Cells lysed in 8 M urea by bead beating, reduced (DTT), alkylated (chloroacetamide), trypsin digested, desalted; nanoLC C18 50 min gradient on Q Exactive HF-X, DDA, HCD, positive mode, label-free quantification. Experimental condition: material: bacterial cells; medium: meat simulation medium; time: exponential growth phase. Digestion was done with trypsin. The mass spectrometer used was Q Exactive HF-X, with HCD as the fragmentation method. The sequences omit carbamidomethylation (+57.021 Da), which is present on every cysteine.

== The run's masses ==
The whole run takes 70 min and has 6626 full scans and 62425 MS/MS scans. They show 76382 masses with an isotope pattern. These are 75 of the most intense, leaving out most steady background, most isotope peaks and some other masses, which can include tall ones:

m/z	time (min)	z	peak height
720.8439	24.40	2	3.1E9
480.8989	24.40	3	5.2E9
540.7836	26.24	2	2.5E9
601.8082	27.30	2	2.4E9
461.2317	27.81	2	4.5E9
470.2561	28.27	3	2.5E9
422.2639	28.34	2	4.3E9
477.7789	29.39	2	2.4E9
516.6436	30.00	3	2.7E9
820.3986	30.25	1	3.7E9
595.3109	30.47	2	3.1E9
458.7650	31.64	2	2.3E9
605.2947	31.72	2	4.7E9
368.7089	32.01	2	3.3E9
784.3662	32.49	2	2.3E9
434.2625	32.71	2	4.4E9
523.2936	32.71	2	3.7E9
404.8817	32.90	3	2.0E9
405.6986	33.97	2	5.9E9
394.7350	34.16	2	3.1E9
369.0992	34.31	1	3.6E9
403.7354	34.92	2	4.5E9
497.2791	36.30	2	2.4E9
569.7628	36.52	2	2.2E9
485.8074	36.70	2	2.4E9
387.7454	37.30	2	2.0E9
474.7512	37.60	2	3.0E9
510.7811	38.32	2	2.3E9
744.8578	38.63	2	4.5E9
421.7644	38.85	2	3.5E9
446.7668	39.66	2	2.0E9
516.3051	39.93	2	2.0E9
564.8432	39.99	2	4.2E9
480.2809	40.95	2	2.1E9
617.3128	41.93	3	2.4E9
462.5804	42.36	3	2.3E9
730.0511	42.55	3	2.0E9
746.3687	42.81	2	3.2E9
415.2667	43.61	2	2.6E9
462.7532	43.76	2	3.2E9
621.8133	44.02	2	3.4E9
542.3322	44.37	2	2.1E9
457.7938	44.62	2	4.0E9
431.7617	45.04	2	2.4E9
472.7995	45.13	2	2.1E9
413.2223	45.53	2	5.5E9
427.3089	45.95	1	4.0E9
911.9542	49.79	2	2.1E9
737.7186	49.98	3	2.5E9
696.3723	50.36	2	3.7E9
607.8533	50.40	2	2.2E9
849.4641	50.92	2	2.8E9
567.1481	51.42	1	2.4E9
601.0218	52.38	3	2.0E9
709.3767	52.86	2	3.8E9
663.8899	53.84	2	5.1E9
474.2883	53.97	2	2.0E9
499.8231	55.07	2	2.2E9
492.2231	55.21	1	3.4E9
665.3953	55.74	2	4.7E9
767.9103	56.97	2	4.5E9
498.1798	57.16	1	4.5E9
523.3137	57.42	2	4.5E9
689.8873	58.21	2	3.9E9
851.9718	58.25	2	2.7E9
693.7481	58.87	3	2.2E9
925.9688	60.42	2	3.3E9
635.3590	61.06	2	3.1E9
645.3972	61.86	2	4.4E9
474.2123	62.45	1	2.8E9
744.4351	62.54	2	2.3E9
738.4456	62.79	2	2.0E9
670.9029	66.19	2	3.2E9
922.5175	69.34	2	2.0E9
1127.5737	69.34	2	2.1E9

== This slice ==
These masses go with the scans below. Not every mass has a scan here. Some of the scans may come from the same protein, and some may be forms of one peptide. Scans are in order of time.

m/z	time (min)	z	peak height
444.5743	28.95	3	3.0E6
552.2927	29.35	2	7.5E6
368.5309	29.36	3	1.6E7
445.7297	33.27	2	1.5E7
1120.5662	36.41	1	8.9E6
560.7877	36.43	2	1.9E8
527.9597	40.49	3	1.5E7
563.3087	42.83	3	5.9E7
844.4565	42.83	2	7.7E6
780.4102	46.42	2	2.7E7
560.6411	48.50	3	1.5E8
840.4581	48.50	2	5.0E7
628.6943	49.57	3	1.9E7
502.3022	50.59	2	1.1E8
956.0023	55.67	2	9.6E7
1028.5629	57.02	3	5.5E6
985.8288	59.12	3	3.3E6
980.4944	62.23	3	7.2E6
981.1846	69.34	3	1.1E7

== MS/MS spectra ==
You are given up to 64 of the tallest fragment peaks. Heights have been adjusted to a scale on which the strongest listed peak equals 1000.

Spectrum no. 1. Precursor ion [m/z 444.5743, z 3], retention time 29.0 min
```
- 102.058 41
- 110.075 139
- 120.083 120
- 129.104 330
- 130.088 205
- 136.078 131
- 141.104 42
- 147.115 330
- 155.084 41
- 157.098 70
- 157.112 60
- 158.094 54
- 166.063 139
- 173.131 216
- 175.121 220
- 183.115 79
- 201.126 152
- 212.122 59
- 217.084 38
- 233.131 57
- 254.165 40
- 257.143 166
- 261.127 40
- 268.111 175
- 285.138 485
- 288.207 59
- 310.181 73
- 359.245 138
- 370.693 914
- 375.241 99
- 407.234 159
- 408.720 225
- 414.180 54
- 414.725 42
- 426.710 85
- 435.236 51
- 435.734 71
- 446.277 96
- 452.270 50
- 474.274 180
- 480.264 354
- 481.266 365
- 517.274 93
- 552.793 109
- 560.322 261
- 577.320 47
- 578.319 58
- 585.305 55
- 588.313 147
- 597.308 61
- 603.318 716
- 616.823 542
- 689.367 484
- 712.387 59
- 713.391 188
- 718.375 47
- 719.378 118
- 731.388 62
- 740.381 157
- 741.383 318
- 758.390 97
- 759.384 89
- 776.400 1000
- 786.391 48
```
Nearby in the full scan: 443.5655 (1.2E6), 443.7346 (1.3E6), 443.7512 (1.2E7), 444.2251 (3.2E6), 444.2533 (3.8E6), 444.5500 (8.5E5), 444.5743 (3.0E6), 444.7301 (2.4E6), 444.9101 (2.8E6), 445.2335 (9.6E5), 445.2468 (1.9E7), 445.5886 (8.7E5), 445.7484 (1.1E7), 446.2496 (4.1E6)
Plausible peptides:
1. VGAATETELRER (good, 90%)
Labelled peaks:
mz,ion
616.823,y11++
129.104,a2
175.121,y1
588.313,y10++
552.793,y9++
517.274,y8++
157.098,b2
157.112,y1-H2O
158.094,y1-NH3
Probably mixed in: FHEDALR/2 at m/z 444.23, with b2 285.138, y2 288.207, y3 359.245, b3 414.180, y4 474.274, y5 603.318, y6 740.381

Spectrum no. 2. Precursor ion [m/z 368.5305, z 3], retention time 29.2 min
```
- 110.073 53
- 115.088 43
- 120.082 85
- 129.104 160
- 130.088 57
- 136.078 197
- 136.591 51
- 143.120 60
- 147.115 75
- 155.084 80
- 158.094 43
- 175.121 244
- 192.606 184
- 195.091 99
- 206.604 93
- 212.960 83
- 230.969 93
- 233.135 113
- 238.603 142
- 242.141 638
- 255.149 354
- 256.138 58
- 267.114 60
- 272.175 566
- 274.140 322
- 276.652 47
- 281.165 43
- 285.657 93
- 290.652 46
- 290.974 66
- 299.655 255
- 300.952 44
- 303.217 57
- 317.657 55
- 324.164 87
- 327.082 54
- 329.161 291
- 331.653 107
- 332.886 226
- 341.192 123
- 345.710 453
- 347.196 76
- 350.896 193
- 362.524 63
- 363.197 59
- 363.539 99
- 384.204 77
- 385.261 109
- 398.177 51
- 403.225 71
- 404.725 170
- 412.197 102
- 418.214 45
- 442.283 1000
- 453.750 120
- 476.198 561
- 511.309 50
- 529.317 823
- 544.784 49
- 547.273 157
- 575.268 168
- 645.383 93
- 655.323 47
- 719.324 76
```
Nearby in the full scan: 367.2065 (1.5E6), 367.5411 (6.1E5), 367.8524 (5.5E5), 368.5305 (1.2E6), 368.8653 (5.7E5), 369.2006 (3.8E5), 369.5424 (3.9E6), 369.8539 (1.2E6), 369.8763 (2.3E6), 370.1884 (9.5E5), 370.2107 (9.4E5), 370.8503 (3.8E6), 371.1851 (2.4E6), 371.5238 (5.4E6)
Plausible peptides:
1. GRDM(ox)VSGLPR (firm, 99%)
Labelled peaks:
mz,ion
442.283,y4
529.317,y5
272.175,y2
476.198,b4
255.149,y2-NH3
329.161,b3
175.121,y1
575.268,b5
547.273,a5
238.603,b4++
385.261,y3
331.653,b6++
412.197,b4-CH4SO
347.196,p-CH4SO+++
719.324,b7
362.524,p-H2O+++
136.591,y2++
511.309,y5-H2O
655.323,b7-CH4SO
158.094,y1-NH3

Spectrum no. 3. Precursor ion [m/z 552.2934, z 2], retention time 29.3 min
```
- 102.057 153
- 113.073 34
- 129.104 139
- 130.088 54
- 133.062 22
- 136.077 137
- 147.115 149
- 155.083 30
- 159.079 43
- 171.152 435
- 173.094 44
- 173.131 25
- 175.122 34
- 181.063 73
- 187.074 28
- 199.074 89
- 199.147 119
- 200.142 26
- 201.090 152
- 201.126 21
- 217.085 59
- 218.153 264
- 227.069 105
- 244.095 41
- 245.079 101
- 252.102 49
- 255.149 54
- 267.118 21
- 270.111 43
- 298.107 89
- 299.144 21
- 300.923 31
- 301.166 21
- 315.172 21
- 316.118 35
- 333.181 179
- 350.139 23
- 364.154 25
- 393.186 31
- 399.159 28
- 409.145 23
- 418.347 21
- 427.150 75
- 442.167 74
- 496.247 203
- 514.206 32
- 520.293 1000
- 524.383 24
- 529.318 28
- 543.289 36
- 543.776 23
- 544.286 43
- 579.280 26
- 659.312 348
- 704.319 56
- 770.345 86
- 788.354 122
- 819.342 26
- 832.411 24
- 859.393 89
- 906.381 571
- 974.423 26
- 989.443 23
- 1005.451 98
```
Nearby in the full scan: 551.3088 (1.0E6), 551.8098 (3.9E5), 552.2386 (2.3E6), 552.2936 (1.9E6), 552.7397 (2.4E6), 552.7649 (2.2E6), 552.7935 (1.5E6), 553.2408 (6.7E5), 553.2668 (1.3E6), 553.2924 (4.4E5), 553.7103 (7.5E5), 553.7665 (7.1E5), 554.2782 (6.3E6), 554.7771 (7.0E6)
Plausible peptides:
1. GRDM(ox)VSGLPR (good, 90%)
Labelled peaks:
mz,ion
255.149,y2-NH3
543.289,p-H2O++
175.122,y1
529.318,y5
832.411,b8
543.776,p-NH3++
301.166,a3

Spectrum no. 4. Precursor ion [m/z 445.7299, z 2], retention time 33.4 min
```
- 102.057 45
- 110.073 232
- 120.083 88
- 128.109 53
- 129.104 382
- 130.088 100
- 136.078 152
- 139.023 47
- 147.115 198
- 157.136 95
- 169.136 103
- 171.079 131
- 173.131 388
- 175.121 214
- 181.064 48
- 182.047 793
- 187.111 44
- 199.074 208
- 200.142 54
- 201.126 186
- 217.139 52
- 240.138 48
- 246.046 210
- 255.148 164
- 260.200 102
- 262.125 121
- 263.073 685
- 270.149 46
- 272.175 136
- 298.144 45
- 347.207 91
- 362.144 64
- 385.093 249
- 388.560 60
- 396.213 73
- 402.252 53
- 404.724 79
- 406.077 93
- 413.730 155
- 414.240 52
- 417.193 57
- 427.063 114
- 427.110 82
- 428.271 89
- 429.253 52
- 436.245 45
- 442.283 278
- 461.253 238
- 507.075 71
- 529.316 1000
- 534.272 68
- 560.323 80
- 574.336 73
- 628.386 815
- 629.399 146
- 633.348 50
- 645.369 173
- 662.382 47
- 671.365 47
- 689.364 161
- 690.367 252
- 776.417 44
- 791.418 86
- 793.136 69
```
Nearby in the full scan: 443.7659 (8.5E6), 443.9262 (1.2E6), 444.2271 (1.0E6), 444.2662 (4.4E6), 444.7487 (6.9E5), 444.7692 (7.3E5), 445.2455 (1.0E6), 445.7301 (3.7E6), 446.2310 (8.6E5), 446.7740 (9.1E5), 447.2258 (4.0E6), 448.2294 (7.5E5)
Relative to scan 2, the neutral mass is about 213.12 Da lighter. Recurring here: scan 2's y1, y2, y4 and y5. Moved by the same mass: scan 2's b4 to 263.073 (b2 here), b5 to 362.144 (b3 here).
Plausible peptides:
1. DM(ox)VSGLPR (firm, 99%)
Labelled peaks:
mz,ion
529.316,y5
628.386,y6
263.073,b2
442.283,y4
175.121,y1
199.074,b2-CH4SO
255.148,y2-NH3
413.730,p-CH4SO++
272.175,y2
362.144,b3
298.144,b3-CH4SO

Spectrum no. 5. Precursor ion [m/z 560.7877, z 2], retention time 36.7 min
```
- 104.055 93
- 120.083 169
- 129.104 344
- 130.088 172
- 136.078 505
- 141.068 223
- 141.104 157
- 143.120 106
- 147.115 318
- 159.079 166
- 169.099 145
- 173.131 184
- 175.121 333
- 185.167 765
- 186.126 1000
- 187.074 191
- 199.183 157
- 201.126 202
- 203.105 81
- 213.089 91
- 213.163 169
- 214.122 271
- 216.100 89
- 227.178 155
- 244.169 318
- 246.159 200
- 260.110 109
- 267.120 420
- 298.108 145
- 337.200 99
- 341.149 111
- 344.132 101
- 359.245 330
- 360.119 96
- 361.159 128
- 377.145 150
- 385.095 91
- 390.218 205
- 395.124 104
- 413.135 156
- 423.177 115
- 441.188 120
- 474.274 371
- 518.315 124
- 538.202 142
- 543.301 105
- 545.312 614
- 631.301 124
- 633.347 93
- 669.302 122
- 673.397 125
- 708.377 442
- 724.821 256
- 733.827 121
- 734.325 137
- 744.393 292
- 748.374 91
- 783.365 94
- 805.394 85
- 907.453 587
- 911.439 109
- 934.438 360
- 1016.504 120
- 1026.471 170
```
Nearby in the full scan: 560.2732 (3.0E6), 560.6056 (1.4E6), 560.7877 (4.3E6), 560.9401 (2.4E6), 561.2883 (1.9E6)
Plausible peptides:
1. NVYLEEEPK (firm, 98%)
Labelled peaks:
mz,ion
186.126,a2
907.453,y7
136.078,imm Y
129.104,y1-H2O
244.169,y2
147.115,y1
744.393,y6
214.122,b2
130.088,y1-NH3
631.301,y5

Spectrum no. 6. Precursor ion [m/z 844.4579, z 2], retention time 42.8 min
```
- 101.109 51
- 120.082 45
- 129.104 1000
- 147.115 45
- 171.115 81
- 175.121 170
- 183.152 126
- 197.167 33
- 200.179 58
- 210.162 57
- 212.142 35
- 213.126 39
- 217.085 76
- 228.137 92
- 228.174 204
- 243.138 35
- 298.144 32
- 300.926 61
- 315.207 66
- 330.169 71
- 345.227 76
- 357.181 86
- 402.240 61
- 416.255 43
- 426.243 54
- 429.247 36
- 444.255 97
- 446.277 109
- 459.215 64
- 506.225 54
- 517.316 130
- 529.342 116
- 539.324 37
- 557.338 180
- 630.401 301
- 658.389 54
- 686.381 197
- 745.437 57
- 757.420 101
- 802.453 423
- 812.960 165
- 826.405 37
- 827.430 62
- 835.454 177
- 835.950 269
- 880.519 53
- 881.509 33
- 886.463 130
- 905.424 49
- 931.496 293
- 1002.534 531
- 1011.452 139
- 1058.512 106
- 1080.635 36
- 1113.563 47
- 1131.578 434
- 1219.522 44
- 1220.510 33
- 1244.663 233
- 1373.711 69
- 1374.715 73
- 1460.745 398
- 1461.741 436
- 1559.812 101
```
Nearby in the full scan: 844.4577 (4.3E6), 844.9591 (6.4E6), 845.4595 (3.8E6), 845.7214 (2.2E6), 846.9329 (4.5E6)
Plausible peptides:
1. KVSELEAEGDIATGIR (firm, 99%)
Labelled peaks:
mz,ion
1002.534,y10
1461.741,y14 isotope
1131.578,y11
802.453,y8
1460.745,y14
630.401,y6
931.496,y9
835.950,p-NH3++
1244.663,y12
228.174,b2
686.381,b6
557.338,b5
835.454,p-H2O++
175.121,y1
517.316,y5
886.463,b8
529.342,a5
446.277,y4
1058.512,b10
1559.812,y15
757.420,b7
444.255,b4
357.181,internal-GDIA
171.115,internal-GI
345.227,y3
217.085,internal-SE
1374.715,y13 isotope
330.169,internal-SEL
1373.711,y13
315.207,b3
459.215,internal-SELE
200.179,a2
210.162,b2-H2O
745.437,y7
658.389,a6
426.243,b4-H2O
101.109,a1
1113.563,y11-H2O
416.255,a4
539.324,b5-H2O
429.247,y4-NH3
243.138,internal-EL

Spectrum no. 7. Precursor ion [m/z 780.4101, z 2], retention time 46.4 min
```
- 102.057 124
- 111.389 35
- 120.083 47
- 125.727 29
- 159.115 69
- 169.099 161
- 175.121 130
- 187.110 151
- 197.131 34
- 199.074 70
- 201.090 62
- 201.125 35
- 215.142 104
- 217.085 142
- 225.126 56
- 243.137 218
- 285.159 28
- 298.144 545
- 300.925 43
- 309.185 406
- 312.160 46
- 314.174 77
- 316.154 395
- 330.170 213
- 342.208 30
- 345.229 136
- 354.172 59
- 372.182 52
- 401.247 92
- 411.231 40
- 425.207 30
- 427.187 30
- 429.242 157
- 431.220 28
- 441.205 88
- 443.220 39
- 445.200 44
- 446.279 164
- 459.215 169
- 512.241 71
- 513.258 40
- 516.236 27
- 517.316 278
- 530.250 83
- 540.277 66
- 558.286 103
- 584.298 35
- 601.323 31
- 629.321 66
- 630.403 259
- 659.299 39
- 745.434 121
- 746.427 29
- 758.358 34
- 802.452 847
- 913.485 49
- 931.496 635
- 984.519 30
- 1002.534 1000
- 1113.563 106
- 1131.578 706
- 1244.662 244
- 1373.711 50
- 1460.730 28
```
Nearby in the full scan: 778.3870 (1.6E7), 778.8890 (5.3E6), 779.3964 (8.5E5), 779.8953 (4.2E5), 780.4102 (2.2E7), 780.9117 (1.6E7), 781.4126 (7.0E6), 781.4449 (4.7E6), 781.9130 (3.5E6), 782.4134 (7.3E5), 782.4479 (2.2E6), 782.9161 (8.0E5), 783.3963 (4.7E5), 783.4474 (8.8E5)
Relative to scan 6, this peptide measures about 128.10 Da lighter. Shared peaks include scan 6's y7, y8, y9, y10, y11, y12, y13 and y14. Shifted by that mass: that scan's b3 to 187.110 (b2 here), b4 to 316.154 (b3 here), b5 to 429.242 (b4 here), b6 to 558.286 (b5 here), b7 to 629.321 (b6 here).
Plausible peptides:
1. VSELEAEGDIATGIR (firm, 99%)
Labelled peaks:
mz,ion
1002.534,y10
802.452,y8
1131.578,y11
931.496,y9
298.144,b3-H2O
316.154,b3
517.316,y5
630.403,y6
1244.662,y12
243.137,internal-EL
330.170,internal-SEL
459.215,internal-SELE
446.279,y4
169.099,b2-H2O
429.242,b4
187.110,b2
217.085,internal-SE
345.229,y3
175.121,y1
102.057,imm E
745.434,y7
1113.563,y11-H2O
215.142,internal-EL-CO
558.286,b5
401.247,a4
314.174,internal-LEA
199.074,internal-SE-H2O
159.115,a2
540.277,b5-H2O
629.321,b6
201.090,internal-EA
354.172,internal-ELE-H2O
225.126,internal-EL-H2O
372.182,internal-ELE
1373.711,y13
913.485,y9-H2O
312.160,internal-SEL-H2O
411.231,b4-H2O
443.220,internal-ELEA
758.358,b7
601.323,a6
984.519,y10-H2O
1460.730,y14

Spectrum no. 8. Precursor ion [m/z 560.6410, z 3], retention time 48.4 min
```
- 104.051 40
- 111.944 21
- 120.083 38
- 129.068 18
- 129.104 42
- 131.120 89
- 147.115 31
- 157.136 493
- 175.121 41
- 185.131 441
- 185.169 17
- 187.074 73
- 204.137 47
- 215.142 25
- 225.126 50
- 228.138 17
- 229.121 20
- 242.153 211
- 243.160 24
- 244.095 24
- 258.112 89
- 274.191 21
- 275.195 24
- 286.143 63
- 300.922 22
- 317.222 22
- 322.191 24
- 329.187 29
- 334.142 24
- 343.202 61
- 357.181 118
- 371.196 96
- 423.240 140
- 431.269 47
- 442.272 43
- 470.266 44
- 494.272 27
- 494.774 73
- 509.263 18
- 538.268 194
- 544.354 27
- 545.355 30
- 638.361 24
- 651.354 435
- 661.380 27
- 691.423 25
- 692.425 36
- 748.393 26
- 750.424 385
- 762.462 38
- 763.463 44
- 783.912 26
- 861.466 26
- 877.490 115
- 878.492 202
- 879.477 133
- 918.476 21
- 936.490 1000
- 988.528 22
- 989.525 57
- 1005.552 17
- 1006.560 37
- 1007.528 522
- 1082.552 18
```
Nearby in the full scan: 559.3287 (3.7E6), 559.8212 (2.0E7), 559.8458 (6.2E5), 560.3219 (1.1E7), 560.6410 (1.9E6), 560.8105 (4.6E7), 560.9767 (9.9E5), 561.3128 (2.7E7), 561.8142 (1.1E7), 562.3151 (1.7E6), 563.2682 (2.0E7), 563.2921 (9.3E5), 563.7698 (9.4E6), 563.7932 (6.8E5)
Plausible peptides:
1. LAGDKLDSEITQYVK (firm, 98%)
Labelled peaks:
mz,ion
157.136,a2
185.131,b2
242.153,b3
357.181,b4
343.202,internal-ITQ
129.104,y1-H2O
147.115,y1
329.187,a4
783.912,y14++
748.393,y13++
244.095,internal-AGD
638.361,y5
1082.552,y9
Probably mixed in: IAGEVLDTFR/2 at m/z 560.81, with y1 175.121, y2 322.191, b4 371.196, y3 423.240, b5 470.266, y4 538.268, y5 651.354, y6 750.424, y8 936.490, y9 1007.528

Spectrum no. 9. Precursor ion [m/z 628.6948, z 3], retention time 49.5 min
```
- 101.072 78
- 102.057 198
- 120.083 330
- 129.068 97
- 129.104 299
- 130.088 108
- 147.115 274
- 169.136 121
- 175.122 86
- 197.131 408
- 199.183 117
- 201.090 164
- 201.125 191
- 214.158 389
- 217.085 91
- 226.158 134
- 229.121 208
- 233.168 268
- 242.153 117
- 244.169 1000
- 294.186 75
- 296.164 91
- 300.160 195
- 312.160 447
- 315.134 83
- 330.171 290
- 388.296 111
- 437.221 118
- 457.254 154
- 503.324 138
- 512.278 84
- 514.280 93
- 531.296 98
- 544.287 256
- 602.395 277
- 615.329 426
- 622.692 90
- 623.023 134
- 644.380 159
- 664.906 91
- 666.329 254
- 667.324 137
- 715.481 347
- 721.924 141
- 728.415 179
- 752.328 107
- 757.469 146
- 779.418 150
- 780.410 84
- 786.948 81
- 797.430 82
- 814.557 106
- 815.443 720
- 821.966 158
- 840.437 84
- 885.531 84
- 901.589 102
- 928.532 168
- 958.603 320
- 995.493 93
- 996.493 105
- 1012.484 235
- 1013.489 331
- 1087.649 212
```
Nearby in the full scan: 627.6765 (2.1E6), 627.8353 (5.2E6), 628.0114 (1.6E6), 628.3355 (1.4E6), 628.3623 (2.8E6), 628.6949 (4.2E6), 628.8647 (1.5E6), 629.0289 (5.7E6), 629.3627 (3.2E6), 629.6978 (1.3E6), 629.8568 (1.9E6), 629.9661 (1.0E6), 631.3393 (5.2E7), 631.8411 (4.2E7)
Plausible peptides:
1. QIAENAGLEGSVIVDKLK (firm, 99%)
Labelled peaks:
mz,ion
214.158,a2
715.481,y6
958.603,y9
129.104,y1-H2O
602.395,y5
147.115,y1
666.329,b7-H2O
1087.649,y10
102.057,imm E
300.160,internal-GLE
821.966,y16++
779.418,b8-H2O
721.924,y14++
503.324,y4
623.023,p-NH3+++
242.153,b2
388.296,y3
130.088,y1-NH3
814.557,y7
901.589,y8
296.164,b3-NH3
664.906,y13++
622.692,p-H2O+++
315.134,internal-AEN
797.430,b8
101.072,a1

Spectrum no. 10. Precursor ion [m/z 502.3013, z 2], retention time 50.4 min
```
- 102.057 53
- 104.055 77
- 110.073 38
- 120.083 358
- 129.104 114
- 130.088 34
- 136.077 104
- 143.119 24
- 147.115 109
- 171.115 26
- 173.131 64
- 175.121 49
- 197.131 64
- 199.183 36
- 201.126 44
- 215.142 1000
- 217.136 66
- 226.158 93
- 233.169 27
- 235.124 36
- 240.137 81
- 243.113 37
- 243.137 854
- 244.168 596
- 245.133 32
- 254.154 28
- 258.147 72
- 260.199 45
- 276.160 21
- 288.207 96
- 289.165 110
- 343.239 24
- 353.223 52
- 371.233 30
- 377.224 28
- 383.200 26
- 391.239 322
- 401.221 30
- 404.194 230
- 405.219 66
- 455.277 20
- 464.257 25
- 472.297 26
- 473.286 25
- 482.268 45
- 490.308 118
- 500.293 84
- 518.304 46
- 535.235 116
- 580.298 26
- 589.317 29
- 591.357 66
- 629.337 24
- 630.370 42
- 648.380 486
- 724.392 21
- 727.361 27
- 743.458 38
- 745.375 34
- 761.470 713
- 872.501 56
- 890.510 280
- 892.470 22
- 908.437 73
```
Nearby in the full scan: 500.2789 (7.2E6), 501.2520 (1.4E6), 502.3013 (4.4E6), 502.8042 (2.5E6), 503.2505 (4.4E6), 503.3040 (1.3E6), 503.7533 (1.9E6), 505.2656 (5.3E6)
Plausible peptides:
1. IEIGTVFPK (firm, 99%)
Labelled peaks:
mz,ion
215.142,a2
243.137,b2
761.470,y7
244.168,y2
648.380,y6
120.083,imm F
391.239,y3
890.510,y8
490.308,y4
129.104,y1-H2O
147.115,y1
226.158,y2-H2O
240.137,internal-GTV-H2O
258.147,internal-GTV
405.219,internal-GTVF
217.136,internal-FP-CO
591.357,y5
173.131,internal-TV-CO
872.501,y8-H2O
102.057,imm E
201.126,internal-TV
630.370,y6-H2O
743.458,y7-H2O
130.088,y1-NH3
245.133,internal-FP
371.233,internal-IGTV
171.115,internal-IG
472.297,y4-H2O
473.286,y4-NH3
143.119,internal-IG-CO

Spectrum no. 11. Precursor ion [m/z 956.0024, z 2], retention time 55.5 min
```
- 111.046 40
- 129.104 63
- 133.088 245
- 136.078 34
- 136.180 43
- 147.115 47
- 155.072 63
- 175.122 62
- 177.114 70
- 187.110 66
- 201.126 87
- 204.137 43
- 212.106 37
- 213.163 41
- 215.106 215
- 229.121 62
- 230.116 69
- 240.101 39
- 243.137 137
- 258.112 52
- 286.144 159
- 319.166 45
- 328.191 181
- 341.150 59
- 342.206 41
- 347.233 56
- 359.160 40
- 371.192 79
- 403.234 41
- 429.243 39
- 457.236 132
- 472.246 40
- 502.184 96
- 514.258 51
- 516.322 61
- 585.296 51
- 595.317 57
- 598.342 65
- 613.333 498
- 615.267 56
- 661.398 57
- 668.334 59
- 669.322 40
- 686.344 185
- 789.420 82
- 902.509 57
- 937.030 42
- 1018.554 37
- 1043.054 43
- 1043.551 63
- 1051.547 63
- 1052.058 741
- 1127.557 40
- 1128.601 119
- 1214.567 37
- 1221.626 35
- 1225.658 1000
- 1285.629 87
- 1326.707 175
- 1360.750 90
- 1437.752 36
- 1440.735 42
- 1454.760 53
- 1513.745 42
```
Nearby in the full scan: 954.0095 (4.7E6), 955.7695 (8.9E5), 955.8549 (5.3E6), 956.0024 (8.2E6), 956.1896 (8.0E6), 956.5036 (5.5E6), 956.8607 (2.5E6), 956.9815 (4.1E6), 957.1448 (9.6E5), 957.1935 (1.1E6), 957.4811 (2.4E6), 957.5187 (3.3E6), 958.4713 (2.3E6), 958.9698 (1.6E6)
Plausible peptides:
1. DVLEQTPPELSADIIDR (firm, 99%)
Labelled peaks:
mz,ion
1225.658,y11
613.333,y11++
215.106,b2
686.344,b6
328.191,b3
1326.707,y12
243.137,internal-LE
457.236,b4
1128.601,y10
201.126,internal-LS
789.420,y7
230.116,internal-QT
187.110,a2
175.122,y1
229.121,internal-DI
516.322,y4
668.334,b6-H2O
341.150,internal-EQT-H2O
902.509,y8
595.317,internal-PPELSA
1454.760,y13
258.112,internal-EQ
585.296,b5
213.163,internal-VL
403.234,y3
342.206,internal-VLE
669.322,b6-NH3
472.246,internal-LEQT
359.160,internal-EQT
429.243,a4
240.101,internal-EQ-H2O
212.106,internal-QT-H2O
1437.752,y13-NH3

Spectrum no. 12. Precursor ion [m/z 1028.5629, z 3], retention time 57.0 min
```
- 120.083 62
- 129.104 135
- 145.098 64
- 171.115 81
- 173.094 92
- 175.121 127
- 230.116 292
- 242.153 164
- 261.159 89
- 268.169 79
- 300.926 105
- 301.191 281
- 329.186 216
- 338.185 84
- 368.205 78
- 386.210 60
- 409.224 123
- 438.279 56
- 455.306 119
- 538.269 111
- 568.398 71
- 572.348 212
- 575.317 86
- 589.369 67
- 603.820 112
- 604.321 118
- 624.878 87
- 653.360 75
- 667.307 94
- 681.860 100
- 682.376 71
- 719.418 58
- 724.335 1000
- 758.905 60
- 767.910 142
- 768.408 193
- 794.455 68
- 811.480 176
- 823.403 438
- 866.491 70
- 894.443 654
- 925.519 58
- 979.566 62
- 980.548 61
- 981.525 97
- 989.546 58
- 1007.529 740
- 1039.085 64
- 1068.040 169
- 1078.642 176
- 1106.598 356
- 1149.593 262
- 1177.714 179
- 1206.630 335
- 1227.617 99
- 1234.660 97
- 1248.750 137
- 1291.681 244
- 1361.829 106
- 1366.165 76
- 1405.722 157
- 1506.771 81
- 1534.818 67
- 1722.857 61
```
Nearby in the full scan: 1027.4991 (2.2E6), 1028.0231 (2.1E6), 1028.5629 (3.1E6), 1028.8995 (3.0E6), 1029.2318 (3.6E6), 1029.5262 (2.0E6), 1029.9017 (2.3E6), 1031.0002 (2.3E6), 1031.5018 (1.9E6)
Plausible peptides:
1. GKGIVLNEPAVVAIDTTNGQVLAVGEEAYR (firm, 98%)
Labelled peaks:
mz,ion
724.335,y6
1007.529,y9
894.443,y8
823.403,y7
1106.598,y10
1291.681,y12
1177.714,b12
1078.642,b11
811.480,b8
1405.722,y13
1248.750,b13
175.121,y1
409.224,y3
455.306,b5
538.269,y4
1361.829,b14
1234.660,y11
667.307,y5
624.878,b13++
338.185,y2
1506.771,y14
171.115,internal-GI
268.169,internal-PAV
794.455,b8-NH3
1039.085,b21++
979.566,b10
980.548,b20-H2O++
1722.857,y16
925.519,b19++
989.546,b20++
438.279,b5-NH3

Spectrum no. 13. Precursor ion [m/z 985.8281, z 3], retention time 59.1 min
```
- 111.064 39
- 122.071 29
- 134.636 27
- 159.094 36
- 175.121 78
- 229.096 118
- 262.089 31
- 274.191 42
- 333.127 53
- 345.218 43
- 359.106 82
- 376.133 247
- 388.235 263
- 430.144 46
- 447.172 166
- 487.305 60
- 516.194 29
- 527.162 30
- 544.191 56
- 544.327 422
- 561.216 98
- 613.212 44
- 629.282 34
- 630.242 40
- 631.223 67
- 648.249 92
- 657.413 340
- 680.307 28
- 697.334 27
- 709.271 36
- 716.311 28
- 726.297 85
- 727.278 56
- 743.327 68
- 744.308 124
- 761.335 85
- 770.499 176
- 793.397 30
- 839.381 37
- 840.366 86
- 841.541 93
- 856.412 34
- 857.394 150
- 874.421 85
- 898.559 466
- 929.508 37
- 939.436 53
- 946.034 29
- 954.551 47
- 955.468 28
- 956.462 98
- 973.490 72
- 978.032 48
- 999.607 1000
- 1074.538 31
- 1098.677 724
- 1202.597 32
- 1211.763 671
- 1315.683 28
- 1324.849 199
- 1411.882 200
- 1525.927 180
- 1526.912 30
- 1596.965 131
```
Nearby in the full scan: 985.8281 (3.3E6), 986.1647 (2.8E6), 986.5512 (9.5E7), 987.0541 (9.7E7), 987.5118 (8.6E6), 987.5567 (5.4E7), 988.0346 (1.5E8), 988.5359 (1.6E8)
Plausible peptides:
1. HVEAGIGFNAANGEWVNM(ox)IEAGIVDPTK (tentative, 45%)
Labelled peaks:
mz,ion
345.218,y3
929.508,y9
159.094,imm W
793.397,b8-H2O

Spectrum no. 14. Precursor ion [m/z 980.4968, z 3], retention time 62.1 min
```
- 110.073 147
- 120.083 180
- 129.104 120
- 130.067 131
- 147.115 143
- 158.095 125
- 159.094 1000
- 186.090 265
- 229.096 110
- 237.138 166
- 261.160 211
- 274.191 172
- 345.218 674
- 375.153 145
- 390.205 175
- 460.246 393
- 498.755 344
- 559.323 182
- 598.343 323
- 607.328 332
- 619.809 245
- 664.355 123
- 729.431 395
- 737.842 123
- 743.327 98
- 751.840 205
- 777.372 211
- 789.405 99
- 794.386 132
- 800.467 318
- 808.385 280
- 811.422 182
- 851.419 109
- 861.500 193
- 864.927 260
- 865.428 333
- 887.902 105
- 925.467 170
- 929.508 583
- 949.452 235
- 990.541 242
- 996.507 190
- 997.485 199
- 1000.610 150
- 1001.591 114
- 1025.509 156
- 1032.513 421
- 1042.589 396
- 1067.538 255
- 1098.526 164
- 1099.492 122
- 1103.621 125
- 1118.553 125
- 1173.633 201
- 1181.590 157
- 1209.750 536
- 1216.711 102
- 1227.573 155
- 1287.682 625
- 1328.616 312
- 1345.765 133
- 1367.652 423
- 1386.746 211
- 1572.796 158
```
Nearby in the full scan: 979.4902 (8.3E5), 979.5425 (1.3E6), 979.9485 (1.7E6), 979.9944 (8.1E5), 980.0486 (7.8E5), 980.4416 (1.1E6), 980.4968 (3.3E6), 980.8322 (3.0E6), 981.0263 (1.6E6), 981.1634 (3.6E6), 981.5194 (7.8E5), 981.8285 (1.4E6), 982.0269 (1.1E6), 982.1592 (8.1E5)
Plausible peptides:
1. HVEAGIGFNAANGEWVNMIEAGIVDPTK (firm, 99%)
Labelled peaks:
mz,ion
159.094,imm W
345.218,y3
1287.682,y12
929.508,y9
1367.652,b14
1042.589,y10
729.431,y7
460.246,y4
498.755,b10++
607.328,b6
800.467,y8
186.090,internal-NA
1067.538,b11
619.809,b13++
949.452,b18++
1386.746,y13
777.372,b15++
1173.633,y11
997.485,b19-NH3++
996.507,b10
811.422,b8
120.083,imm F
925.467,b9
237.138,b2
1181.590,b12
110.073,imm H
147.115,y1
158.095,internal-NA-CO
664.355,b7
129.104,y1-H2O
Probably mixed in: INNCIELIEPSIEFLR/2 at m/z 980.53, with y7 861.500, y8 990.541, y9 1103.621, y10 1216.711

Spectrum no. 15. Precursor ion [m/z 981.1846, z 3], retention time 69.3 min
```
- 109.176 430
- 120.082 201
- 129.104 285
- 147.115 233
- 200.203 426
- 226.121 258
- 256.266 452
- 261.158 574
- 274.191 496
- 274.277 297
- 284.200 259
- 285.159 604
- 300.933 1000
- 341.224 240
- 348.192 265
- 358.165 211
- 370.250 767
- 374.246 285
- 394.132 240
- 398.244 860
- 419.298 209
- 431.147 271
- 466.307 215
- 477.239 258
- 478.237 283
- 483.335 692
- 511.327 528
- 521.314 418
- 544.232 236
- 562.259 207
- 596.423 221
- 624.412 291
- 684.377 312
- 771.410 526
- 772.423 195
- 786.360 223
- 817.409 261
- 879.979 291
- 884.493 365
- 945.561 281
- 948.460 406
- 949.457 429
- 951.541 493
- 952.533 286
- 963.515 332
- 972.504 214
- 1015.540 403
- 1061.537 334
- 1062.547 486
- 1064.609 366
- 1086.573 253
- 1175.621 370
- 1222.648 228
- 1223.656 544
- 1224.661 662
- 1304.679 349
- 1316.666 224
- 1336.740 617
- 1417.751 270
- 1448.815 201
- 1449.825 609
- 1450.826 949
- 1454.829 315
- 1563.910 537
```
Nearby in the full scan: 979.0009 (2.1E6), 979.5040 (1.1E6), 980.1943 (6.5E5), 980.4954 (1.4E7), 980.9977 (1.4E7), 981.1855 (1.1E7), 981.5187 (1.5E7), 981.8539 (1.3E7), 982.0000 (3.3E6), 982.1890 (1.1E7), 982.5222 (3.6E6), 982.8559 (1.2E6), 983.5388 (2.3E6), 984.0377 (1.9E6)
Plausible peptides:
1. AIRPLEDGVIADFDITEAMLSYFINK (firm, 99%)
Labelled peaks:
mz,ion
261.158,y2
771.410,y6
951.541,b9
521.314,y4
1015.540,y8
1064.609,b10
884.493,y7
684.377,y5
129.104,y1-H2O
374.246,y3
1086.573,y9
341.224,b3
147.115,y1
1316.666,y11
120.082,imm F
Probably mixed in: DADELLEILMEADLDVR/2 at m/z 980.50, with y2 274.191, b4 431.147, b5 544.232, b7 786.360, y7 817.409, y8 948.460, y9 1061.537

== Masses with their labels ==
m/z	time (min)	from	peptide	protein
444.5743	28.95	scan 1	VGAATETELRER	groL
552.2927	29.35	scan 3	GRDM(ox)VSGLPR	mreB
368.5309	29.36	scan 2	GRDM(ox)VSGLPR	mreB
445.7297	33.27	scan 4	DM(ox)VSGLPR	mreB
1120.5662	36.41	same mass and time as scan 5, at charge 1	NVYLEEEPK	mreB
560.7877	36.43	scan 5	NVYLEEEPK	mreB
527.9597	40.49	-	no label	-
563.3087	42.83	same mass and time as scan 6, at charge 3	KVSELEAEGDIATGIR	groL
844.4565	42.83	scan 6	KVSELEAEGDIATGIR	groL
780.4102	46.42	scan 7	VSELEAEGDIATGIR	groL
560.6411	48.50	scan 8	LAGDKLDSEITQYVK	mreB
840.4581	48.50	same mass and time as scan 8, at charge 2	LAGDKLDSEITQYVK	mreB
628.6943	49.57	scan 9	QIAENAGLEGSVIVDKLK	groL
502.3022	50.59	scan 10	IEIGTVFPK	mreB
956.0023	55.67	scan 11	DVLEQTPPELSADIIDR	mreB
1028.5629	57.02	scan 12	GKGIVLNEPAVVAIDTTNGQVLAVGEEAYR	mreB
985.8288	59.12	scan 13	HVEAGIGFNAANGEWVNM(ox)IEAGIVDPTK (only a guess)	groL, if the peptide is right
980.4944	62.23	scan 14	HVEAGIGFNAANGEWVNMIEAGIVDPTK	groL
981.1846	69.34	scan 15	AIRPLEDGVIADFDITEAMLSYFINK	mreB

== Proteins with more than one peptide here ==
- Scans 1, 6, 7, 9 and 14: 5 peptides of Chaperonin GroEL (groL, A0AAW9JW03). These scans cover residues 379-390, 423-438 and 450-495 of its 543 residues. Scan 13 may belong here too.
- Scans 2, 3, 4, 5, 8, 10, 11, 12 and 15: 8 peptides of Cell shape-determining protein MreB (mreB, A0AAW9K1M6). These scans cover residues 20-49, 60-85, 124-132, 176-190, 207-215, 225-234 and 260-276 of its 328 residues.